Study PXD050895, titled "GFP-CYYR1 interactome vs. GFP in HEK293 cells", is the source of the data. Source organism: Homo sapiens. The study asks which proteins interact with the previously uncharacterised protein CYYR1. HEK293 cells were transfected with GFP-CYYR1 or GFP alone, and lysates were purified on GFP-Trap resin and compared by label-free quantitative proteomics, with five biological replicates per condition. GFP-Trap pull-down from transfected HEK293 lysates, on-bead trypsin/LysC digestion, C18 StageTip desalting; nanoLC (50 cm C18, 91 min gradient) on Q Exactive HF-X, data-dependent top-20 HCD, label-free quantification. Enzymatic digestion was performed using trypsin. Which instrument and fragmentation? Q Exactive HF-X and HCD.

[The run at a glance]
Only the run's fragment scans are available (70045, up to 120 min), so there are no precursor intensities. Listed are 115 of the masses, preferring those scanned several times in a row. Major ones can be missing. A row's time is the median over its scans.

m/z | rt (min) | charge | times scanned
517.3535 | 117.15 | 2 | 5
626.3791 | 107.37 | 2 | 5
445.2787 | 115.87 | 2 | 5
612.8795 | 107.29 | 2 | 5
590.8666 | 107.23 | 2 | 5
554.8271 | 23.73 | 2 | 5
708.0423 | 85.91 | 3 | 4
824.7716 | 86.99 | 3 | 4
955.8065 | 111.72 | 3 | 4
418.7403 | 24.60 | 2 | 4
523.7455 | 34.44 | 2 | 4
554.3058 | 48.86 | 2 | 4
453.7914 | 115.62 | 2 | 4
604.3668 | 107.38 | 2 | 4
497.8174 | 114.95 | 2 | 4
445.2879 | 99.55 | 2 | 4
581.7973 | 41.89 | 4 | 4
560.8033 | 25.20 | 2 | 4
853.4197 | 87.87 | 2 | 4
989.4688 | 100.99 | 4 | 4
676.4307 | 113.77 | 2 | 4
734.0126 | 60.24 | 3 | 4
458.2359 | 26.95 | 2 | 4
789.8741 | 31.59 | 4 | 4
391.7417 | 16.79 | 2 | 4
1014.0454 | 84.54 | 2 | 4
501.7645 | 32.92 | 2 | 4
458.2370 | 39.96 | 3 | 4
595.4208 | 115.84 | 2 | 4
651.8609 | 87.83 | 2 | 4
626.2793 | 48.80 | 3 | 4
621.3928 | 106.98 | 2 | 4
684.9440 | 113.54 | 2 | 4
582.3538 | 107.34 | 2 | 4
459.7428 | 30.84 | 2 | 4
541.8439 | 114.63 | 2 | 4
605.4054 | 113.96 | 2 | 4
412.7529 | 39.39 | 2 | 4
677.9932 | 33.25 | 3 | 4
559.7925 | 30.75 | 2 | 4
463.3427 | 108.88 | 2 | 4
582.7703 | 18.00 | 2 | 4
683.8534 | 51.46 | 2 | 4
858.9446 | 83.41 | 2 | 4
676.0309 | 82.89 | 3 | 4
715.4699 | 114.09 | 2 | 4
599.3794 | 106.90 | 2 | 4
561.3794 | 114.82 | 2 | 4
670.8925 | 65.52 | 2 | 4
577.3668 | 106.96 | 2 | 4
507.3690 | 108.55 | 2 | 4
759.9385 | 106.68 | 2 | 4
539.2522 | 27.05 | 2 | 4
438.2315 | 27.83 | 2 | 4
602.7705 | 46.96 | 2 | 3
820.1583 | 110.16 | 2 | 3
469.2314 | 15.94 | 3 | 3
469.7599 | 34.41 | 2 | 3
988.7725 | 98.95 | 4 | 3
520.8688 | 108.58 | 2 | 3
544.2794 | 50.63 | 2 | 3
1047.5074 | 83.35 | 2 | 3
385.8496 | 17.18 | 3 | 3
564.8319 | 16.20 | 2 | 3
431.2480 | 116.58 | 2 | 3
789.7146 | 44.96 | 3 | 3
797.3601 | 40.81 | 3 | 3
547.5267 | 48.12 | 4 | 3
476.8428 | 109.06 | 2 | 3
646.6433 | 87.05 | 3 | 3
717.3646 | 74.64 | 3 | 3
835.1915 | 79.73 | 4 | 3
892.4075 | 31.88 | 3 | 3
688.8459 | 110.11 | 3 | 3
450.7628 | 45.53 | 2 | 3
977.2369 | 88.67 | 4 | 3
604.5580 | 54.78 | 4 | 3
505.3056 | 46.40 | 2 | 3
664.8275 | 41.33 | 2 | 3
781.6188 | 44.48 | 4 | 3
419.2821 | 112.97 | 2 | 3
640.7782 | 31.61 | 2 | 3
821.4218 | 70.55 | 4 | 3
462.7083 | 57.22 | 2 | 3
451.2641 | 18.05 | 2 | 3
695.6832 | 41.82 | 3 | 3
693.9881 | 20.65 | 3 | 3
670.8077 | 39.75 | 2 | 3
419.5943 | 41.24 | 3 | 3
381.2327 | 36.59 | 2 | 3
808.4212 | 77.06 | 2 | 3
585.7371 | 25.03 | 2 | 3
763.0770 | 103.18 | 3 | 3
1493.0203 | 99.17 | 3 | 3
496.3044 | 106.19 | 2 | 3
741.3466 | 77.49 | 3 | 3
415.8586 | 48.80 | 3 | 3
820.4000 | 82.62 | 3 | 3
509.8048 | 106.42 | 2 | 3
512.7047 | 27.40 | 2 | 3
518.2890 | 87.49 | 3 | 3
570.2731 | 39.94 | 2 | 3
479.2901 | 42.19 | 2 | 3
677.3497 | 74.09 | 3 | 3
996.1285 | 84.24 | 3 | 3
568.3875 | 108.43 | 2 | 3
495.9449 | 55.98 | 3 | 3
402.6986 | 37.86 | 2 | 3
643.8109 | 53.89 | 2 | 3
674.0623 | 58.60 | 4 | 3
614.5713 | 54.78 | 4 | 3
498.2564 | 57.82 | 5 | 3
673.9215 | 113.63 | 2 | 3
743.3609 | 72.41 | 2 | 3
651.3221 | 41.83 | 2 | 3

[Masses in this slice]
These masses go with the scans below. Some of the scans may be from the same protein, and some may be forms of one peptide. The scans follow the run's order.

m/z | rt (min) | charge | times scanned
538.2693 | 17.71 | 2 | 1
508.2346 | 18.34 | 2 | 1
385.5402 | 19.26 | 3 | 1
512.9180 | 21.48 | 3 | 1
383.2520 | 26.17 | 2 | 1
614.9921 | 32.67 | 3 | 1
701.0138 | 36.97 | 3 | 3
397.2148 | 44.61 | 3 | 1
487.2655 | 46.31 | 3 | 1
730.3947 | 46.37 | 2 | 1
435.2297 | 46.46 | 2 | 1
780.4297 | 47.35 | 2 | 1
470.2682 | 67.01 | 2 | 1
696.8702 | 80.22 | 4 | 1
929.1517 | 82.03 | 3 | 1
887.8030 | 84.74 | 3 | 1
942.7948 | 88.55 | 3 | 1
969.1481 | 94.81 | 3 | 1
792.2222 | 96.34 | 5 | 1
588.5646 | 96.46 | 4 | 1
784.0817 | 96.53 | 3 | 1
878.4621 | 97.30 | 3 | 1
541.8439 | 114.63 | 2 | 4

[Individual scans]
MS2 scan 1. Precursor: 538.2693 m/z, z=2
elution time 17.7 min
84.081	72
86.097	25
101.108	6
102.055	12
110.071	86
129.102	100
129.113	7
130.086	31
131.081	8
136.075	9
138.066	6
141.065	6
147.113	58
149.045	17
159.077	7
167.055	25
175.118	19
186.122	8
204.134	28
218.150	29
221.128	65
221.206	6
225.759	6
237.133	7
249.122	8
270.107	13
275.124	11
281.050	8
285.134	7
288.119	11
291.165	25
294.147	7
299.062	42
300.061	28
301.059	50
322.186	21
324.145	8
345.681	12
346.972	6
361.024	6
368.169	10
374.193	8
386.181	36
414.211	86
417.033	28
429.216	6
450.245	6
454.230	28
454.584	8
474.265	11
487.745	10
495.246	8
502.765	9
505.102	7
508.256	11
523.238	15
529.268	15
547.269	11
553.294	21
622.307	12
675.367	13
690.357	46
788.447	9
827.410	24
Marked peaks: 147.113 = y1, 204.134 = y2, 291.165 = y3, 454.230 = y4, 553.294 = y5, 690.357 = y6, 345.681 = y6++, 827.410 = y7, 414.211 = y7++, 487.745 = y8++, 249.122 = b2, 386.181 = b3, 523.238 = b4, 622.307 = b5, 129.102 = y1-H2O, 130.086 = y1-NH3, 186.122 = y2-H2O, 368.169 = b3-H2O, 221.128 = a2, 495.246 = a4, 529.268 = parent-H2O++, 237.133 = internal-HV, 275.124 = internal-HH, 285.134 = internal-FH, 374.193 = internal-HHV, 84.081 = imm(K-NH3), 101.108 = imm(K), 110.071 = imm(H), 136.075 = imm(Y)
Top candidate: TFHHVYSGK 99%
Source protein: Nucleolar RNA helicase 2 (DDX21, Q9NR30)
Probably mixed in: ASEIKEAEAK, charge 2, m/z 538.29; its peaks: 159.077 = b2, 218.150 = y2, 288.119 = b3, 547.269 = y5, 675.367 = y6, 788.447 = y7

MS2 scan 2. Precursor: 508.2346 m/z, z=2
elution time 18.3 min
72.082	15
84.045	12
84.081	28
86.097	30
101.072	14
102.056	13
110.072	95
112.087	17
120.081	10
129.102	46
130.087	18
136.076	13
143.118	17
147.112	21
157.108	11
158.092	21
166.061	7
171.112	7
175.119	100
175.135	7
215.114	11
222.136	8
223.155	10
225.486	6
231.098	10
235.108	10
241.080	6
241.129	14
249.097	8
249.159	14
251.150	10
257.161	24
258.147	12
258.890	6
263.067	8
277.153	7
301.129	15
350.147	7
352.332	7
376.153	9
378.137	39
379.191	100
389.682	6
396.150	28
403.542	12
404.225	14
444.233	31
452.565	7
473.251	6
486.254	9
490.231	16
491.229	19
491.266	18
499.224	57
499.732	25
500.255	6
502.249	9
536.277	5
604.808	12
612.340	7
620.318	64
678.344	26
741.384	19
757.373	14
Marked peaks: 175.119 = y1, 404.225 = y3, 620.318 = y5, 757.373 = y6, 379.191 = y6++, 396.150 = b3, 157.108 = y1-H2O, 158.092 = y1-NH3, 241.080 = b2-H2O, 378.137 = b3-H2O, 102.056 = a1, 231.098 = a2, 499.224 = parent-H2O++, 223.155 = internal-HL-CO, 251.150 = internal-HL, 84.045 = imm(E-H2O), 86.097 = imm(L/I), 101.072 = imm(Q), 110.072 = imm(H), 112.087 = imm(R-NH3)
Top candidate: EEHLCTQR 90%
Source protein: Isoform 2 of Tropomyosin alpha-3 chain (TPM3, P06753-2)

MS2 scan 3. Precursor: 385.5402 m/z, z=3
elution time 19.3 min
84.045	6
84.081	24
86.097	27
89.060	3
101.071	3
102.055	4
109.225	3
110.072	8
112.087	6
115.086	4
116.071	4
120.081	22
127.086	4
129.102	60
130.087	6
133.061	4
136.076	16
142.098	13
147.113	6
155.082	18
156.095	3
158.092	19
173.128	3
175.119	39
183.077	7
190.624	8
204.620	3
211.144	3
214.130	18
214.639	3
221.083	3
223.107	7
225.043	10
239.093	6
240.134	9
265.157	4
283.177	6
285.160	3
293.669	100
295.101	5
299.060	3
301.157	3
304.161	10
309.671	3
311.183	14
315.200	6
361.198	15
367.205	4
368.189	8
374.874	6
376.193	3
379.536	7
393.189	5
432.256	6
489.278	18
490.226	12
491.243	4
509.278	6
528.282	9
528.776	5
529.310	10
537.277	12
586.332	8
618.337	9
Marked peaks: 175.119 = y1, 361.198 = y2, 618.337 = y4, 309.671 = y4++, 214.130 = b2, 311.183 = b3, 156.095 = b3++, 204.620 = b4++, 537.277 = b5, 158.092 = y1-NH3, 301.157 = y4-NH3++, 491.243 = y8-NH3++, 379.536 = parent-H2O+++, 84.045 = imm(E-H2O), 84.081 = imm(K-NH3), 102.055 = imm(E), 112.087 = imm(R-NH3)
Top candidate: RGPPEKEWR 99%
Source protein: Eukaryotic translation initiation factor 3 subunit A (EIF3A, Q14152)

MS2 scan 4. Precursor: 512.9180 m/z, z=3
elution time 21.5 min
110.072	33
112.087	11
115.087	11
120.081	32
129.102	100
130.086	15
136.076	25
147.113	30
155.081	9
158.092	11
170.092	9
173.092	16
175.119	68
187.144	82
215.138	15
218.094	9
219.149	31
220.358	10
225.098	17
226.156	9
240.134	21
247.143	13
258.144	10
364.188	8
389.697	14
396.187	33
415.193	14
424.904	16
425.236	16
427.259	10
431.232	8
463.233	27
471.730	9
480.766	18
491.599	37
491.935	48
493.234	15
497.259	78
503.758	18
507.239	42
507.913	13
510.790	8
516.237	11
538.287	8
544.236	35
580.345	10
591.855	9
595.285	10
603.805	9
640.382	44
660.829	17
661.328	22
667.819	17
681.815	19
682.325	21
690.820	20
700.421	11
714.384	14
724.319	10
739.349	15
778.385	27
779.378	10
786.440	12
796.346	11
Marked peaks: 175.119 = y1, 595.285 = y4, 724.319 = y5, 497.259 = y7++, 690.820 = y10++, 415.193 = b3, 544.236 = b4, 471.730 = b7++, 681.815 = b10++, 158.092 = y1-NH3, 516.237 = a4, 507.239 = parent-NH3+++, 112.087 = imm(R-NH3), 136.076 = imm(Y)
Top candidate: REEELREYQER 99%
Source protein: Eukaryotic translation initiation factor 3 subunit A (EIF3A, Q14152)

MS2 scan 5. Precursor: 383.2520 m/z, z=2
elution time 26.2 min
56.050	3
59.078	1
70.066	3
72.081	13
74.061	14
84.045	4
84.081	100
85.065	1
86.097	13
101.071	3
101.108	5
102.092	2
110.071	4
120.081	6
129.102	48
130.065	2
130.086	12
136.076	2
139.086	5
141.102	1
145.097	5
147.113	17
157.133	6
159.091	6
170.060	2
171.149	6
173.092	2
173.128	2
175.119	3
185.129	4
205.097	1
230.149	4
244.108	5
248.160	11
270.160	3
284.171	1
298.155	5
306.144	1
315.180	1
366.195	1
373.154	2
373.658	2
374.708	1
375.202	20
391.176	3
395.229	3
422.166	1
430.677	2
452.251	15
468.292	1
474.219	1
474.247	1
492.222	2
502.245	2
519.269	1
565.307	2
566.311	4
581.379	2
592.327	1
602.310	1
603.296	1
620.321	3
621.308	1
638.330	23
Marked peaks: 147.113 = y1, 284.171 = y2, 468.292 = y4, 581.379 = y5, 185.129 = b2, 129.102 = y1-H2O, 130.086 = y1-NH3, 157.133 = a2, 84.081 = imm(K-NH3), 86.097 = imm(L/I), 101.108 = imm(K), 110.071 = imm(H)
Top candidate: ALLLAHK 90%
Source protein: Protein timeless homolog (TIMELESS, Q9UNS1)

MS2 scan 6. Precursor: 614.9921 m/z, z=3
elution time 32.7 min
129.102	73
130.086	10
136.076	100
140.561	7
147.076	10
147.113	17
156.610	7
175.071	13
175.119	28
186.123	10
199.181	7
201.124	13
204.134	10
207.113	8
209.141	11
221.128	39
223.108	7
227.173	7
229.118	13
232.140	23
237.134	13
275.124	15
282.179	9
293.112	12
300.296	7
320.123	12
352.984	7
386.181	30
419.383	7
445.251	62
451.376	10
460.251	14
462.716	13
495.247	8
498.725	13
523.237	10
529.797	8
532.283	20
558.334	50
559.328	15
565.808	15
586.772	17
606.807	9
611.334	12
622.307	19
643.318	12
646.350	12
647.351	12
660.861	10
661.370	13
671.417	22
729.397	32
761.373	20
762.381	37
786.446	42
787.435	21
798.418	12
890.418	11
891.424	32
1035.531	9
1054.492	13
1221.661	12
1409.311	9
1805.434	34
Compared with scan 1, the neutral mass is about 767.43 Da heavier. Recurring here: that scan's b3, b4 and b5. Shifted by that mass, divided by the ion's charge: that scan's y4 to 1221.661 (y11 here), y6++ to 729.397 (y13++ here).
Marked peaks: 175.119 = y1, 445.251 = y4, 558.334 = y5, 671.417 = y6, 786.446 = y7, 529.797 = y10++, 1221.661 = y11, 611.334 = y11++, 660.861 = y12++, 729.397 = y13++, 532.283 = y14+++, 386.181 = b3, 523.237 = b4, 622.307 = b5, 586.772 = b10++, 643.318 = b11++, 221.128 = a2, 495.247 = a4, 186.123 = internal-GK, 199.181 = internal-LI-CO, 201.124 = internal-DL-CO, 209.141 = internal-HV-CO, 227.173 = internal-LI, 229.118 = internal-DL, 237.134 = internal-HV, 275.124 = internal-HH, 136.076 = imm(Y)
Top candidate: TFHHVYSGKDLIAQAR 99%
Source protein: Nucleolar RNA helicase 2 (DDX21, Q9NR30)

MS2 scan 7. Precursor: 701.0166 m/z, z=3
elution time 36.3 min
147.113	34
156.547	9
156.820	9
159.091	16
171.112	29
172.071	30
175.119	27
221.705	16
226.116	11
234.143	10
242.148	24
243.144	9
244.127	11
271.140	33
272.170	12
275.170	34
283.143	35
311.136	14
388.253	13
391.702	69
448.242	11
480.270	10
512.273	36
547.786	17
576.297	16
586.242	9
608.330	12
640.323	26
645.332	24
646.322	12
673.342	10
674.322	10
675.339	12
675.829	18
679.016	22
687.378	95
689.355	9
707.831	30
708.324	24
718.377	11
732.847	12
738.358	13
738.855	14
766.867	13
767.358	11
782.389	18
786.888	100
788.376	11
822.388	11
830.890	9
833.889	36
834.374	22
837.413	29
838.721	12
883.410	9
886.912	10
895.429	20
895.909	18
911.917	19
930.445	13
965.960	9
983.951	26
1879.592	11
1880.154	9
Marked peaks: 147.113 = y1, 718.377 = y7, 645.332 = b5, 782.389 = b6, 391.702 = b6++, 448.242 = b7++, 512.273 = b8++, 547.786 = b9++, 576.297 = b10++, 640.323 = b11++
Top candidate: M[+15.9949]REIVHIQAGQCGN[+0.9840]QIGTK isolated at M+1 50% or M[+15.9949]REIVHIQAGQCGNQ[+0.9840]IGTK isolated at M+1 15%
Source protein: Tubulin beta-6 chain (TUBB6, Q9BUF5), if the peptide is right

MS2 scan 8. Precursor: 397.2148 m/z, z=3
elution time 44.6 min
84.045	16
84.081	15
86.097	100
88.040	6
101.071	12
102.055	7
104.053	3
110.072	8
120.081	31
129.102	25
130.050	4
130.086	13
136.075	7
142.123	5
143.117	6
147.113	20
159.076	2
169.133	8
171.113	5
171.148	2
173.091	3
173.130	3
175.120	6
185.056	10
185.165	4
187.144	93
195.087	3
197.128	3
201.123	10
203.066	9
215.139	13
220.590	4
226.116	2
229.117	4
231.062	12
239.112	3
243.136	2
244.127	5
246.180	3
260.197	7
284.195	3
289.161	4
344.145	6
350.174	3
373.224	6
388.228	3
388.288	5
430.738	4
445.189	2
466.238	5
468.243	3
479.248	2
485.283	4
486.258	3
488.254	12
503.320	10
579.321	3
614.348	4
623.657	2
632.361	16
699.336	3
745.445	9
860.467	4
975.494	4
Marked peaks: 147.113 = y1, 260.197 = y2, 388.288 = y3, 503.320 = y4, 632.361 = y5, 745.445 = y6, 373.224 = y6++, 860.467 = y7, 430.738 = y7++, 975.494 = y8, 488.254 = y8++, 215.139 = b2, 445.189 = b4, 129.102 = y1-H2O, 130.086 = y1-NH3, 614.348 = y5-H2O, 479.248 = y8-H2O++, 197.128 = b2-H2O, 187.144 = a2, 201.123 = internal-ID-CO, 203.066 = internal-DD-CO, 229.117 = internal-ID, 231.062 = internal-DD, 243.136 = internal-LE, 244.127 = internal-DK, 344.145 = internal-IDD, 486.258 = internal-LEDK, 84.045 = imm(E-H2O), 84.081 = imm(K-NH3), 86.097 = imm(L/I), 88.040 = imm(D), 102.055 = imm(E)
Top candidate: TIDDLEDKLK 99%
Source protein: Isoform 2 of Tropomyosin alpha-3 chain (TPM3, P06753-2)

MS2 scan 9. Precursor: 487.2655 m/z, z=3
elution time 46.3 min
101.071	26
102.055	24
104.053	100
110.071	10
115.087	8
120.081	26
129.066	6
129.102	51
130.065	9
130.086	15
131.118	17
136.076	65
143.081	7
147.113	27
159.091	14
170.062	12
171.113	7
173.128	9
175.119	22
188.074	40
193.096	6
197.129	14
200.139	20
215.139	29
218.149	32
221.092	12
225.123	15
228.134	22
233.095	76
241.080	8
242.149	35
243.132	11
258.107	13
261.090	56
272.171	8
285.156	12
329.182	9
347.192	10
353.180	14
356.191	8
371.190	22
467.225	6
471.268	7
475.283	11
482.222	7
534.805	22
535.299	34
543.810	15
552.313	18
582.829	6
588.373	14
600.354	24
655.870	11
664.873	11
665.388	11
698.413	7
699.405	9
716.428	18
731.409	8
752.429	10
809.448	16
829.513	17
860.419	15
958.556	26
Marked peaks: 147.113 = y1, 218.149 = y2, 347.192 = y3, 475.283 = y4, 588.373 = y5, 716.428 = y6, 829.513 = y7, 958.556 = y8, 543.810 = y9++, 600.354 = y10++, 664.873 = y11++, 261.090 = b2, 129.102 = y1-H2O, 130.086 = y1-NH3, 200.139 = y2-H2O, 329.182 = y3-H2O, 698.413 = y6-H2O, 699.405 = y6-NH3, 471.268 = y8-NH3++, 534.805 = y9-H2O++, 535.299 = y9-NH3++, 655.870 = y11-H2O++, 233.095 = a2, 215.139 = internal-EL-CO, 225.123 = internal-EL-H2O, 242.149 = internal-LQ, 243.132 = internal-EL, 258.107 = internal-QE, 353.180 = internal-ELQ-H2O, 371.190 = internal-ELQ, 101.071 = imm(Q), 102.055 = imm(E), 104.053 = imm(M)
Top candidate: MELQEIQLKEAK 50% or MEIQEIQLKEAK 50%
Source protein: Isoform 2 of Tropomyosin alpha-3 chain (TPM3, P06753-2) (or a close relative)

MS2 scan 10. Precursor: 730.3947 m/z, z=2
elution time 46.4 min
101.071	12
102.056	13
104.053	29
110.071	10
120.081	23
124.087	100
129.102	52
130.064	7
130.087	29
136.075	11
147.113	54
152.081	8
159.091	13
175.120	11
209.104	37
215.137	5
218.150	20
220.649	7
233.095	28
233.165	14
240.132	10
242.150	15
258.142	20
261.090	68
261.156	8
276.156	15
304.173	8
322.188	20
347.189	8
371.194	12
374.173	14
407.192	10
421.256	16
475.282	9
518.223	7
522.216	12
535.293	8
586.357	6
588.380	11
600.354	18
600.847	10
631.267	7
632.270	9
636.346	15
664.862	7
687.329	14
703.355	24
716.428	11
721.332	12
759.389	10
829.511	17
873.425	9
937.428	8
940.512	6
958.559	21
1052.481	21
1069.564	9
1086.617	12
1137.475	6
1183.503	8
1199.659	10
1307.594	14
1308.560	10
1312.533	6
Marked peaks: 147.113 = y1, 218.150 = y2, 347.189 = y3, 475.282 = y4, 588.380 = y5, 716.428 = y6, 829.511 = y7, 958.559 = y8, 1086.617 = y9, 600.354 = y10++, 664.862 = y11++, 261.090 = b2, 374.173 = b3, 631.267 = b5, 129.102 = y1-H2O, 130.087 = y1-NH3, 535.293 = y9-NH3++, 233.095 = a2, 371.194 = internal-ELQ, 101.071 = imm(Q), 102.056 = imm(E), 104.053 = imm(M)
Top candidate: MELQEIQLKEAK 50% or MEIQEIQLKEAK 50%
Source protein: Isoform 2 of Tropomyosin alpha-3 chain (TPM3, P06753-2) (or a close relative)

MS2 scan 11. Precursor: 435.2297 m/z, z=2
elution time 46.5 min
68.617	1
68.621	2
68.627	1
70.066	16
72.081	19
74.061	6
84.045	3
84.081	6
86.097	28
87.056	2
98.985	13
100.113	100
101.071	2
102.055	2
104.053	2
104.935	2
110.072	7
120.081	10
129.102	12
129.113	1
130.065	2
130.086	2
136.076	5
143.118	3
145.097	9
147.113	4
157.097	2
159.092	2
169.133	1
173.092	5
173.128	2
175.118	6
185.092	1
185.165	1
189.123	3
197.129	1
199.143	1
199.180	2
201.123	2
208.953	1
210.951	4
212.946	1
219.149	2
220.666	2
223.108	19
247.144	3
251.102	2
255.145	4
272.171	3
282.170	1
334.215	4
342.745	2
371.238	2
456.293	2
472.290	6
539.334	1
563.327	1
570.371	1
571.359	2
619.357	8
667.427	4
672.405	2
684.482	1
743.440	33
Marked peaks: 175.118 = y1, 272.171 = y2, 371.238 = y3, 472.290 = y4, 619.357 = y5, 251.102 = b2, 255.145 = y2-NH3, 223.108 = a2, 70.066 = imm(P), 72.081 = imm(V), 74.061 = imm(T), 120.081 = imm(F), 129.113 = imm(R), 136.076 = imm(Y)
Top candidate: SYFTVPR 99%
Source protein: Segment polarity protein dishevelled homolog DVL-1 (DVL1, O14640) (or a close relative)

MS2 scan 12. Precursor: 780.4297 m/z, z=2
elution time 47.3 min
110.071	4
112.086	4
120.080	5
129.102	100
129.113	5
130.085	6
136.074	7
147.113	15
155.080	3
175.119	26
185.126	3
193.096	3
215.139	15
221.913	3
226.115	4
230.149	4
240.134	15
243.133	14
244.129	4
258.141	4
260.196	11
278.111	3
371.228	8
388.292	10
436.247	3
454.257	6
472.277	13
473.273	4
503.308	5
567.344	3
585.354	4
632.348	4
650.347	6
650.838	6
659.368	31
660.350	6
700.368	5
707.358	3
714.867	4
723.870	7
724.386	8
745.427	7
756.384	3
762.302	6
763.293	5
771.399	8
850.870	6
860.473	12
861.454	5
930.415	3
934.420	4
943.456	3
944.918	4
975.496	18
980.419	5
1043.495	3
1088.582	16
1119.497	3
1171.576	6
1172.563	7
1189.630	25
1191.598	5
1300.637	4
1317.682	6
Relative to scan 8, the neutral mass is about 370.22 Da heavier. Shared peaks include that scan's y1, y2, y3, y7 and y8. Shifted by that mass: scan 8's b2 to 585.354 (b5 here).
Marked peaks: 147.113 = y1, 260.196 = y2, 388.292 = y3, 860.473 = y7, 975.496 = y8, 1088.582 = y9, 1189.630 = y10, 659.368 = y11++, 243.133 = b2, 371.228 = b3, 472.277 = b4, 585.354 = b5, 1172.563 = b10, 650.838 = b11++, 129.102 = y1-H2O, 130.085 = y1-NH3, 567.344 = b5-H2O, 215.139 = a2
Top candidate: LEKTIDDLEDKLK 99%
Source protein: Isoform 2 of Tropomyosin alpha-3 chain (TPM3, P06753-2)

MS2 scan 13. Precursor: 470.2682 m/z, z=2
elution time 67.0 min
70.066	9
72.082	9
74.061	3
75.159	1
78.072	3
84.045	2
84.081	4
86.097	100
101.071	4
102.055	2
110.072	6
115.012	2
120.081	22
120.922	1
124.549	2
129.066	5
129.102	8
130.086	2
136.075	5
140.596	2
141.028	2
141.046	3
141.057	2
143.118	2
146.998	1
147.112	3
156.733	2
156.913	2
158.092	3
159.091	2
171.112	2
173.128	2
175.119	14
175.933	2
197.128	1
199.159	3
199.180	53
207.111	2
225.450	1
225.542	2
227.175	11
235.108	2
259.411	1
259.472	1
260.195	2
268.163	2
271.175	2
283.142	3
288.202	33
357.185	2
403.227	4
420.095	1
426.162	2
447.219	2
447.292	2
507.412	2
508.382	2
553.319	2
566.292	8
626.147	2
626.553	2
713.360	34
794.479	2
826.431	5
Marked peaks: 175.119 = y1, 288.202 = y2, 403.227 = y3, 566.292 = y4, 713.360 = y5, 357.185 = y5++, 227.175 = b2, 158.092 = y1-NH3, 271.175 = y2-NH3, 199.180 = a2, 426.162 = internal-FYD, 86.097 = imm(L/I), 120.081 = imm(F), 136.075 = imm(Y)
Top candidate: LIFYDLR 90%
Source protein: Lysine--tRNA ligase (KARS1, Q15046) (or a close relative)

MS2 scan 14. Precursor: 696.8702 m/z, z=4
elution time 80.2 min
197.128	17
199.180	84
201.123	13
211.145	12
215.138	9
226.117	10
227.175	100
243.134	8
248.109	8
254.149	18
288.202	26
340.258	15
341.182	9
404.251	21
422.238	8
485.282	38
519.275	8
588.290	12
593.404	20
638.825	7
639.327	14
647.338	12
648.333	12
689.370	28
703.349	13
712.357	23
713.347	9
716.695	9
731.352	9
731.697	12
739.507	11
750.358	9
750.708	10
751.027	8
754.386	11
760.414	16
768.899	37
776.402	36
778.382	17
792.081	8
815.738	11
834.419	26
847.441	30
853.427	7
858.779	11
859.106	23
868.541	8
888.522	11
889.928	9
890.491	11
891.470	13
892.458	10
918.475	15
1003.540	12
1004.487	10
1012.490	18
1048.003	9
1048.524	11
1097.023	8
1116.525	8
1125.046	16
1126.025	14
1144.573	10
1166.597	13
Marked peaks: 404.251 = y4, 519.275 = y5, 647.338 = y6, 760.414 = y7, 888.522 = y8, 1003.540 = y9, 1166.597 = y10, 712.357 = y12++, 768.899 = y13++, 834.419 = y14++, 1012.490 = y18++, 1048.003 = y19++, 731.352 = y20+++, 1125.046 = y21++, 750.358 = y21+++, 815.738 = y23+++, 853.427 = y24+++, 227.175 = b2, 340.258 = b3, 593.404 = b6, 638.825 = y11-H2O++, 639.327 = y11-NH3++, 703.349 = y12-H2O++, 889.928 = y15-NH3++, 1116.525 = y21-NH3++, 199.180 = a2, 197.128 = internal-PV, 201.123 = internal-SI, 211.145 = internal-LP, 215.138 = internal-LE-CO, 226.117 = internal-GPA, 243.134 = internal-LE, 254.149 = internal-PVG, 422.238 = internal-PVGPA
Top candidate: LILPVGPAGGNQMLEQYDKLQDGSIK 99%
Source protein: Protein-L-isoaspartate(D-aspartate) O-methyltransferase (PCMT1, P22061)

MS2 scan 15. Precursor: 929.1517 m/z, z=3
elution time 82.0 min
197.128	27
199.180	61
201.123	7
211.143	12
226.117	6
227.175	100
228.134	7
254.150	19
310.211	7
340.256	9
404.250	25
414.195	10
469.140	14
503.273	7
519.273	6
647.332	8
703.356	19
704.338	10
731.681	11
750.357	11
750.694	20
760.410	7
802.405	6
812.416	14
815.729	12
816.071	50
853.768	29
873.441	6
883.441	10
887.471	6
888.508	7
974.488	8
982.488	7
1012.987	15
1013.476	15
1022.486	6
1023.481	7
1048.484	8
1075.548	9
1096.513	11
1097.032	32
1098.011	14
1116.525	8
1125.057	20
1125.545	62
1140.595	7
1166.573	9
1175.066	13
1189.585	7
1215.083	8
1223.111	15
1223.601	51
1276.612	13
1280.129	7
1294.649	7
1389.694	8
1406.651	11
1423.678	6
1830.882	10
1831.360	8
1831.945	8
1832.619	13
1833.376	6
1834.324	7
Marked peaks: 404.250 = y4, 519.273 = y5, 647.332 = y6, 760.410 = y7, 888.508 = y8, 1294.649 = y11, 1423.678 = y12, 1012.987 = y18++, 1048.484 = y19++, 1097.032 = y20++, 1125.545 = y21++, 1175.066 = y22++, 1223.601 = y23++, 1280.129 = y24++, 227.175 = b2, 340.256 = b3, 1406.651 = y12-NH3, 703.356 = y12-H2O++, 1116.525 = y21-H2O++, 1166.573 = y22-NH3++, 1215.083 = y23-NH3++, 1125.057 = b21-H2O++, 199.180 = a2, 197.128 = internal-PV, 201.123 = internal-SI, 211.143 = internal-LP, 226.117 = internal-GPA, 254.150 = internal-PVG, 310.211 = internal-LPV, 414.195 = internal-LQDG
Top candidate: LILPVGPAGGN[+0.9840]QMLEQYDKLQDGSIK 45% or LILPVGPAGGNQ[+0.9840]MLEQYDKLQDGSIK 45%
Source protein: Protein-L-isoaspartate(D-aspartate) O-methyltransferase (PCMT1, P22061)

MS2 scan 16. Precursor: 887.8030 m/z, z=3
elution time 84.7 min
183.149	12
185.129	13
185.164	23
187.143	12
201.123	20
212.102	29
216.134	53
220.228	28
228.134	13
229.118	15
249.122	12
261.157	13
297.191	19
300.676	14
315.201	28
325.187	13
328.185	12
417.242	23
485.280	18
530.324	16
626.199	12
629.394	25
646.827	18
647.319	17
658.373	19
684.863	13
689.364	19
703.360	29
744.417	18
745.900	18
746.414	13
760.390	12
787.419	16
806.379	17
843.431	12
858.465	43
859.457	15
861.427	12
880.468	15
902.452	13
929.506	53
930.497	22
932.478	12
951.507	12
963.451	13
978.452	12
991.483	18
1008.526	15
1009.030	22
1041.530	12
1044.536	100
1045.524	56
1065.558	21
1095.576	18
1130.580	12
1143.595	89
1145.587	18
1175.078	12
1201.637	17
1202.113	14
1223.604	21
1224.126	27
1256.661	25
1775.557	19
Marked peaks: 417.242 = y3, 530.324 = y4, 629.394 = y5, 744.417 = y6, 858.465 = y7, 929.506 = y8, 1044.536 = y9, 1143.595 = y10, 1256.661 = y11, 880.468 = y15++, 216.134 = b2, 315.201 = b3, 658.373 = b6, 787.419 = b7, 902.452 = b8, 646.827 = b11++, 703.360 = b12++, 297.191 = b3-H2O, 201.123 = internal-VT, 229.118 = internal-DL, 328.185 = internal-LVD
Top candidate: SKVTELEDKFDLLVDANDVILER 99%
Source protein: Exosome complex component 10 (EXOSC10, Q01780)

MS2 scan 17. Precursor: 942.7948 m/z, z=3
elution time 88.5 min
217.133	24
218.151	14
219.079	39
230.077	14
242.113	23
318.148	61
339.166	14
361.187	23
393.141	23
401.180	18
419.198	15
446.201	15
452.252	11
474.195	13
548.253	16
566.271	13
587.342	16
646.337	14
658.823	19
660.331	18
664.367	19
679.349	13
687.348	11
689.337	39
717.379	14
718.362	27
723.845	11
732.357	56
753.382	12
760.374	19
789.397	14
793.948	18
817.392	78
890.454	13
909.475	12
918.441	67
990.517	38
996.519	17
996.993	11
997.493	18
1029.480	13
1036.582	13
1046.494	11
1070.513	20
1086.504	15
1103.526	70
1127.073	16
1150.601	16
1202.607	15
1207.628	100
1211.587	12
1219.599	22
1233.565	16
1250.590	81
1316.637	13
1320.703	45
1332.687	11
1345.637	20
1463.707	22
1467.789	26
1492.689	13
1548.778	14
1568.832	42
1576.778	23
Marked peaks: 218.151 = y2, 689.337 = y6, 760.374 = y7, 817.392 = y8, 918.441 = y9, 1046.494 = y10, 1103.526 = y11, 1250.590 = y12, 996.993 = y18++, 1070.513 = y19++, 1127.073 = y20++, 1219.599 = y22++, 242.113 = b3, 446.201 = b5, 687.348 = b7, 990.517 = b9, 1202.607 = b11, 1316.637 = b12, 658.823 = b12++, 1463.707 = b13, 732.357 = b13++, 1576.778 = b14, 1029.480 = y10-NH3, 1086.504 = y11-NH3, 1233.565 = y12-NH3, 723.845 = b13-NH3++, 230.077 = internal-DN, 474.195 = internal-PDNF, 997.493 = y18++ 13C
Top candidate: SGPFGQLFRPDNFIFGQTGAGNNWAK 99%
Source protein: Tubulin beta-6 chain (TUBB6, Q9BUF5)

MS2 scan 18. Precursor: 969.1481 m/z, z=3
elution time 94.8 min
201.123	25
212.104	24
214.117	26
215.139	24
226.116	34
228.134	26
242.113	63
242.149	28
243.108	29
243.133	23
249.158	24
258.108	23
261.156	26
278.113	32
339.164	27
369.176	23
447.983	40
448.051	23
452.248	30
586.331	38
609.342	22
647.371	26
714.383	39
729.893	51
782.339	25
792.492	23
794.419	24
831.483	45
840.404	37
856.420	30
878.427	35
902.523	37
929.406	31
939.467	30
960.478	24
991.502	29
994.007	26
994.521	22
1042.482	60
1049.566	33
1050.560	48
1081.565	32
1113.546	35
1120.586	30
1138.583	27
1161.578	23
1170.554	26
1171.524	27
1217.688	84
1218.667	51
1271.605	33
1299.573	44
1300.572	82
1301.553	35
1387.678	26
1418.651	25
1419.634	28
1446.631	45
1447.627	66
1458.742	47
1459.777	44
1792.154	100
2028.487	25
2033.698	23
Marked peaks: 647.371 = y6, 831.483 = y8, 902.523 = y9, 1217.688 = y12, 609.342 = y12++, 729.893 = y15++, 215.139 = b2, 782.339 = b7, 929.406 = b8, 1042.482 = b9, 1171.524 = b10, 1300.572 = b11, 1447.627 = b12, 794.419 = y16-H2O++, 1271.605 = b24-H2O++, 1419.634 = a12, 242.113 = internal-PGS, 339.164 = internal-PGSP
Top candidate: TLEEGHDFIQ[+0.9840]EFPGSPAFAALTSIAQK 75% or TLEEGHDFIQEFPGSPAFAALTSIAQK isolated at M+1 10%
Source protein: Cytosolic Fe-S cluster assembly factor NUBP2 (NUBP2, Q9Y5Y2)

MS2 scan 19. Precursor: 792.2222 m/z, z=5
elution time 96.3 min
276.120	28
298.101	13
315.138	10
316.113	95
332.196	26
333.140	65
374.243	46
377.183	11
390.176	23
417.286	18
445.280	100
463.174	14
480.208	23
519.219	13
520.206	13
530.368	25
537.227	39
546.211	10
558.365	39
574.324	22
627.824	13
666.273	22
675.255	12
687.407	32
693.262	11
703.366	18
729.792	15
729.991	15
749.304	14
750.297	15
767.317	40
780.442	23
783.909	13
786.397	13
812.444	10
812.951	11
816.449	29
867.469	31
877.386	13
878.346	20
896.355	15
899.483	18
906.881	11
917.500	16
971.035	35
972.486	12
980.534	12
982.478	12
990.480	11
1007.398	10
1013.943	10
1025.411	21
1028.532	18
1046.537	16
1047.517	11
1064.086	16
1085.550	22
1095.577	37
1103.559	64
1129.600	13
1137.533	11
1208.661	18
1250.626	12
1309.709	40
Marked peaks: 812.444 = y14++, 971.035 = y17++, 1064.086 = y19++, 1129.600 = y20++, 1028.532 = b19-H2O++, 812.951 = y14++ 13C
Top candidate: GWAPVFLDREQSISLMSVGFLLEKPDEAVVWRGPK 60%
Source protein: Cytosolic Fe-S cluster assembly factor NUBP2 (NUBP2, Q9Y5Y2), if the peptide is right
Probably mixed in: LLFAIEETEGFGQE, charge 2, m/z 791.88; its peaks: 276.120 = y2, 333.140 = y3, 374.243 = b3, 445.280 = b4, 480.208 = y4, 537.227 = y5, 558.365 = b5, 666.273 = y6, 687.407 = b6, 767.317 = y7, 816.449 = b7, 917.500 = b8, 1025.411 = y9, 1046.537 = b9, 1103.559 = b10, 1250.626 = b11

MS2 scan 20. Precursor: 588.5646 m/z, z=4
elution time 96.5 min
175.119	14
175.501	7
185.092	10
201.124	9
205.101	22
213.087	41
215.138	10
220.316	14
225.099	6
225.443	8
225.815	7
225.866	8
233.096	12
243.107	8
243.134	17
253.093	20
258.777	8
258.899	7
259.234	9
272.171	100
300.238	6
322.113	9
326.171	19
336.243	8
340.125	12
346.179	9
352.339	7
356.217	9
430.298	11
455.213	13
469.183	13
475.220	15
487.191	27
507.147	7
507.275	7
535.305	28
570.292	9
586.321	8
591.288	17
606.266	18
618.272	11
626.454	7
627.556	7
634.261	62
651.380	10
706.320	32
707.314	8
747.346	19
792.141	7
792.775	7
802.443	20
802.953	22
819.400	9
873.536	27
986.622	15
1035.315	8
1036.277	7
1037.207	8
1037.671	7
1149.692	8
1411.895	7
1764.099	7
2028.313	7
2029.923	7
Marked peaks: 430.298 = y4, 336.243 = y6++, 873.536 = y8, 986.622 = y9, 1149.692 = y10, 802.443 = y14++, 535.305 = y14+++, 253.093 = b2, 340.125 = b3, 487.191 = b4, 634.261 = b5, 747.346 = b6, 322.113 = b3-H2O, 469.183 = b4-H2O, 225.099 = a2, 606.266 = a5, 326.171 = internal-IPD, 455.213 = internal-PDIE, 618.272 = internal-PDIEY
Top candidate: DHSFFIPDIEYLSDIKGLIK isolated at M+1 99%
Source protein: Cytoplasmic 60S subunit biogenesis factor ZNF622 (ZNF622, Q969S3)

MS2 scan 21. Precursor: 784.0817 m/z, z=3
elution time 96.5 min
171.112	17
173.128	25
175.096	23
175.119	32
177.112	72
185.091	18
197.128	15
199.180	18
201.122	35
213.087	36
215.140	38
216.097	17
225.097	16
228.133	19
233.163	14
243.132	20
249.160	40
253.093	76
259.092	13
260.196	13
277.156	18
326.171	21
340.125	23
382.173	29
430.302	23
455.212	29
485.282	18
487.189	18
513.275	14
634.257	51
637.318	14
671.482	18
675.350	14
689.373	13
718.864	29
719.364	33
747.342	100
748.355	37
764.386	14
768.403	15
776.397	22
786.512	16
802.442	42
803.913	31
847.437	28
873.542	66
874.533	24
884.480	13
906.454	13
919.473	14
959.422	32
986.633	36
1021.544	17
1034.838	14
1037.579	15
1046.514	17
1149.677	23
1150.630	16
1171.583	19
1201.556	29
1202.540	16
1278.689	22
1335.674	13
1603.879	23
Marked peaks: 260.196 = y2, 430.302 = y4, 671.482 = y6, 786.512 = y7, 873.542 = y8, 986.633 = y9, 1149.677 = y10, 1603.879 = y14, 802.442 = y14++, 253.093 = b2, 340.125 = b3, 487.189 = b4, 634.257 = b5, 747.342 = b6, 959.422 = b8, 1201.556 = b10, 225.097 = a2, 326.171 = internal-IPD, 382.173 = internal-SFF, 455.212 = internal-PDIE
Top candidate: DHSFFIPDIEYLSDIKGLIK 99%
Source protein: Cytoplasmic 60S subunit biogenesis factor ZNF622 (ZNF622, Q969S3)

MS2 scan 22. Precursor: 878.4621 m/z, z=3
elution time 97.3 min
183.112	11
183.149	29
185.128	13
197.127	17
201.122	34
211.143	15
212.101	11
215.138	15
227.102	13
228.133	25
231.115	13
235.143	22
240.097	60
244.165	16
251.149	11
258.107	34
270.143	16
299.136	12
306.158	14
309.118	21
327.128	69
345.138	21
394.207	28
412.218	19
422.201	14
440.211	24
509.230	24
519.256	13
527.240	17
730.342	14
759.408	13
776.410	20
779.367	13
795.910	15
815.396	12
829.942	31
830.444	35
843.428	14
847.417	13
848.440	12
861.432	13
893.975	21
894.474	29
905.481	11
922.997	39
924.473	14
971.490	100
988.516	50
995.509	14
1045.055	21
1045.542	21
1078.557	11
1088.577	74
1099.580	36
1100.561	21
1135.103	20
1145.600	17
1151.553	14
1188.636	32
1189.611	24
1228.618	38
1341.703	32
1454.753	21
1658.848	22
Marked peaks: 759.408 = y6, 971.490 = y8, 1099.580 = y9, 1228.618 = y10, 1341.703 = y11, 829.942 = y14++, 922.997 = y16++, 988.516 = y17++, 1045.055 = y18++, 1088.577 = y19++, 1188.636 = y21++, 258.107 = b2, 345.138 = b3, 240.097 = b2-H2O, 327.128 = b3-H2O, 440.211 = b4-H2O, 527.240 = b5-H2O, 1078.557 = b20-H2O++, 183.112 = internal-SI-H2O, 201.122 = internal-SI, 830.444 = y14++ 13C
Top candidate: EQSISLMSVGFLLEKPDEAVVWR 99%
Source protein: Cytosolic Fe-S cluster assembly factor NUBP2 (NUBP2, Q9Y5Y2)

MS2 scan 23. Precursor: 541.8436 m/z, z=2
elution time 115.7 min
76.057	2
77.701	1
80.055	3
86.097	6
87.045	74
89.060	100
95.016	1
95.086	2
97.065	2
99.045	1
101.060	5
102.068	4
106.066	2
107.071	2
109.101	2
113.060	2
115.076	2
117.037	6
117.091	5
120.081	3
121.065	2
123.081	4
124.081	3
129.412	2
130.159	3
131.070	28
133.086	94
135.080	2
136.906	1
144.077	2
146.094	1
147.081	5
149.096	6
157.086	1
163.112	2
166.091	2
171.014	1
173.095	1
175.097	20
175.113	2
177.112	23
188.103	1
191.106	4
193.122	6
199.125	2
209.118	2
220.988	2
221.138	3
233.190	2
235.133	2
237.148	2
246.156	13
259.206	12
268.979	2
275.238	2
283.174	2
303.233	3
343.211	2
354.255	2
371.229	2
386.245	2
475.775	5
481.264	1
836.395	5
Marked peaks: nothing assigned
Top candidate: no peptide assigned

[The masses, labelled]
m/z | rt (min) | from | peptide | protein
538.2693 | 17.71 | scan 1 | TFHHVYSGK | DDX21
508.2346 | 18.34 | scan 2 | EEHLCTQR | TPM3
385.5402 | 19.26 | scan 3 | RGPPEKEWR | EIF3A
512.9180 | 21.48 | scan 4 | REEELREYQER | EIF3A
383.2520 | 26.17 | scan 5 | ALLLAHK | TIMELESS
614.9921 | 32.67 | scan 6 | TFHHVYSGKDLIAQAR | DDX21
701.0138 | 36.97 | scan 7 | M[+15.9949]REIVHIQAGQCGN[+0.9840]QIGTK isolated at M+1 (uncertain) | TUBB6, if the peptide is right
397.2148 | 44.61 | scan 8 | TIDDLEDKLK | TPM3
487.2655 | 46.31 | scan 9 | MELQEIQLKEAK (I or L uncertain) | TPM3 (or a close relative)
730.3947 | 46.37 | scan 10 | MELQEIQLKEAK (I or L uncertain) | TPM3 (or a close relative)
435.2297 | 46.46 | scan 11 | SYFTVPR | DVL1 (or a close relative)
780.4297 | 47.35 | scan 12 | LEKTIDDLEDKLK | TPM3
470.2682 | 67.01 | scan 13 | LIFYDLR | KARS1 (or a close relative)
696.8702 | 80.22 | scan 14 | LILPVGPAGGNQMLEQYDKLQDGSIK | PCMT1
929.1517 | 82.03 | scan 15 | LILPVGPAGGN[+0.9840]QMLEQYDKLQDGSIK (site uncertain) | PCMT1
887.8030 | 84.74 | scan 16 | SKVTELEDKFDLLVDANDVILER | EXOSC10
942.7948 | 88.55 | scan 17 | SGPFGQLFRPDNFIFGQTGAGNNWAK | TUBB6
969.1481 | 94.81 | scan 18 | TLEEGHDFIQ[+0.9840]EFPGSPAFAALTSIAQK (uncertain) | NUBP2
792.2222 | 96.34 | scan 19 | GWAPVFLDREQSISLMSVGFLLEKPDEAVVWRGPK (uncertain) | NUBP2, if the peptide is right
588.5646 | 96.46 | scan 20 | DHSFFIPDIEYLSDIKGLIK isolated at M+1 | ZNF622
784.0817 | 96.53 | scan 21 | DHSFFIPDIEYLSDIKGLIK | ZNF622
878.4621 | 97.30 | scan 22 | EQSISLMSVGFLLEKPDEAVVWR | NUBP2
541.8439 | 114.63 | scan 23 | likely a PEG-type polymer or detergent, one of a series 44.026 Da apart in neutral mass | -

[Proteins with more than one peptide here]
- Scans 1 and 6: 2 peptides of Nucleolar RNA helicase 2 (DDX21, Q9NR30). These scans cover residues 216-231 of its 783 residues.
- Scans 2, 8, 9, 10 and 12: 4 peptides of Isoform 2 of Tropomyosin alpha-3 chain (TPM3, P06753-2). These scans cover residues 105-116, 213-225 and 229-236 of its 248 residues. 1 of the peptides could also come from a close relative.
- Scans 3 and 4: 2 peptides of Eukaryotic translation initiation factor 3 subunit A (EIF3A, Q14152). These scans cover residues 837-847 and 911-919 of its 1382 residues.
- Scans 18 and 22: 2 peptides of Cytosolic Fe-S cluster assembly factor NUBP2 (NUBP2, Q9Y5Y2). These scans cover residues 84-106 and 235-261 of its 271 residues. Scan 19 may belong here too.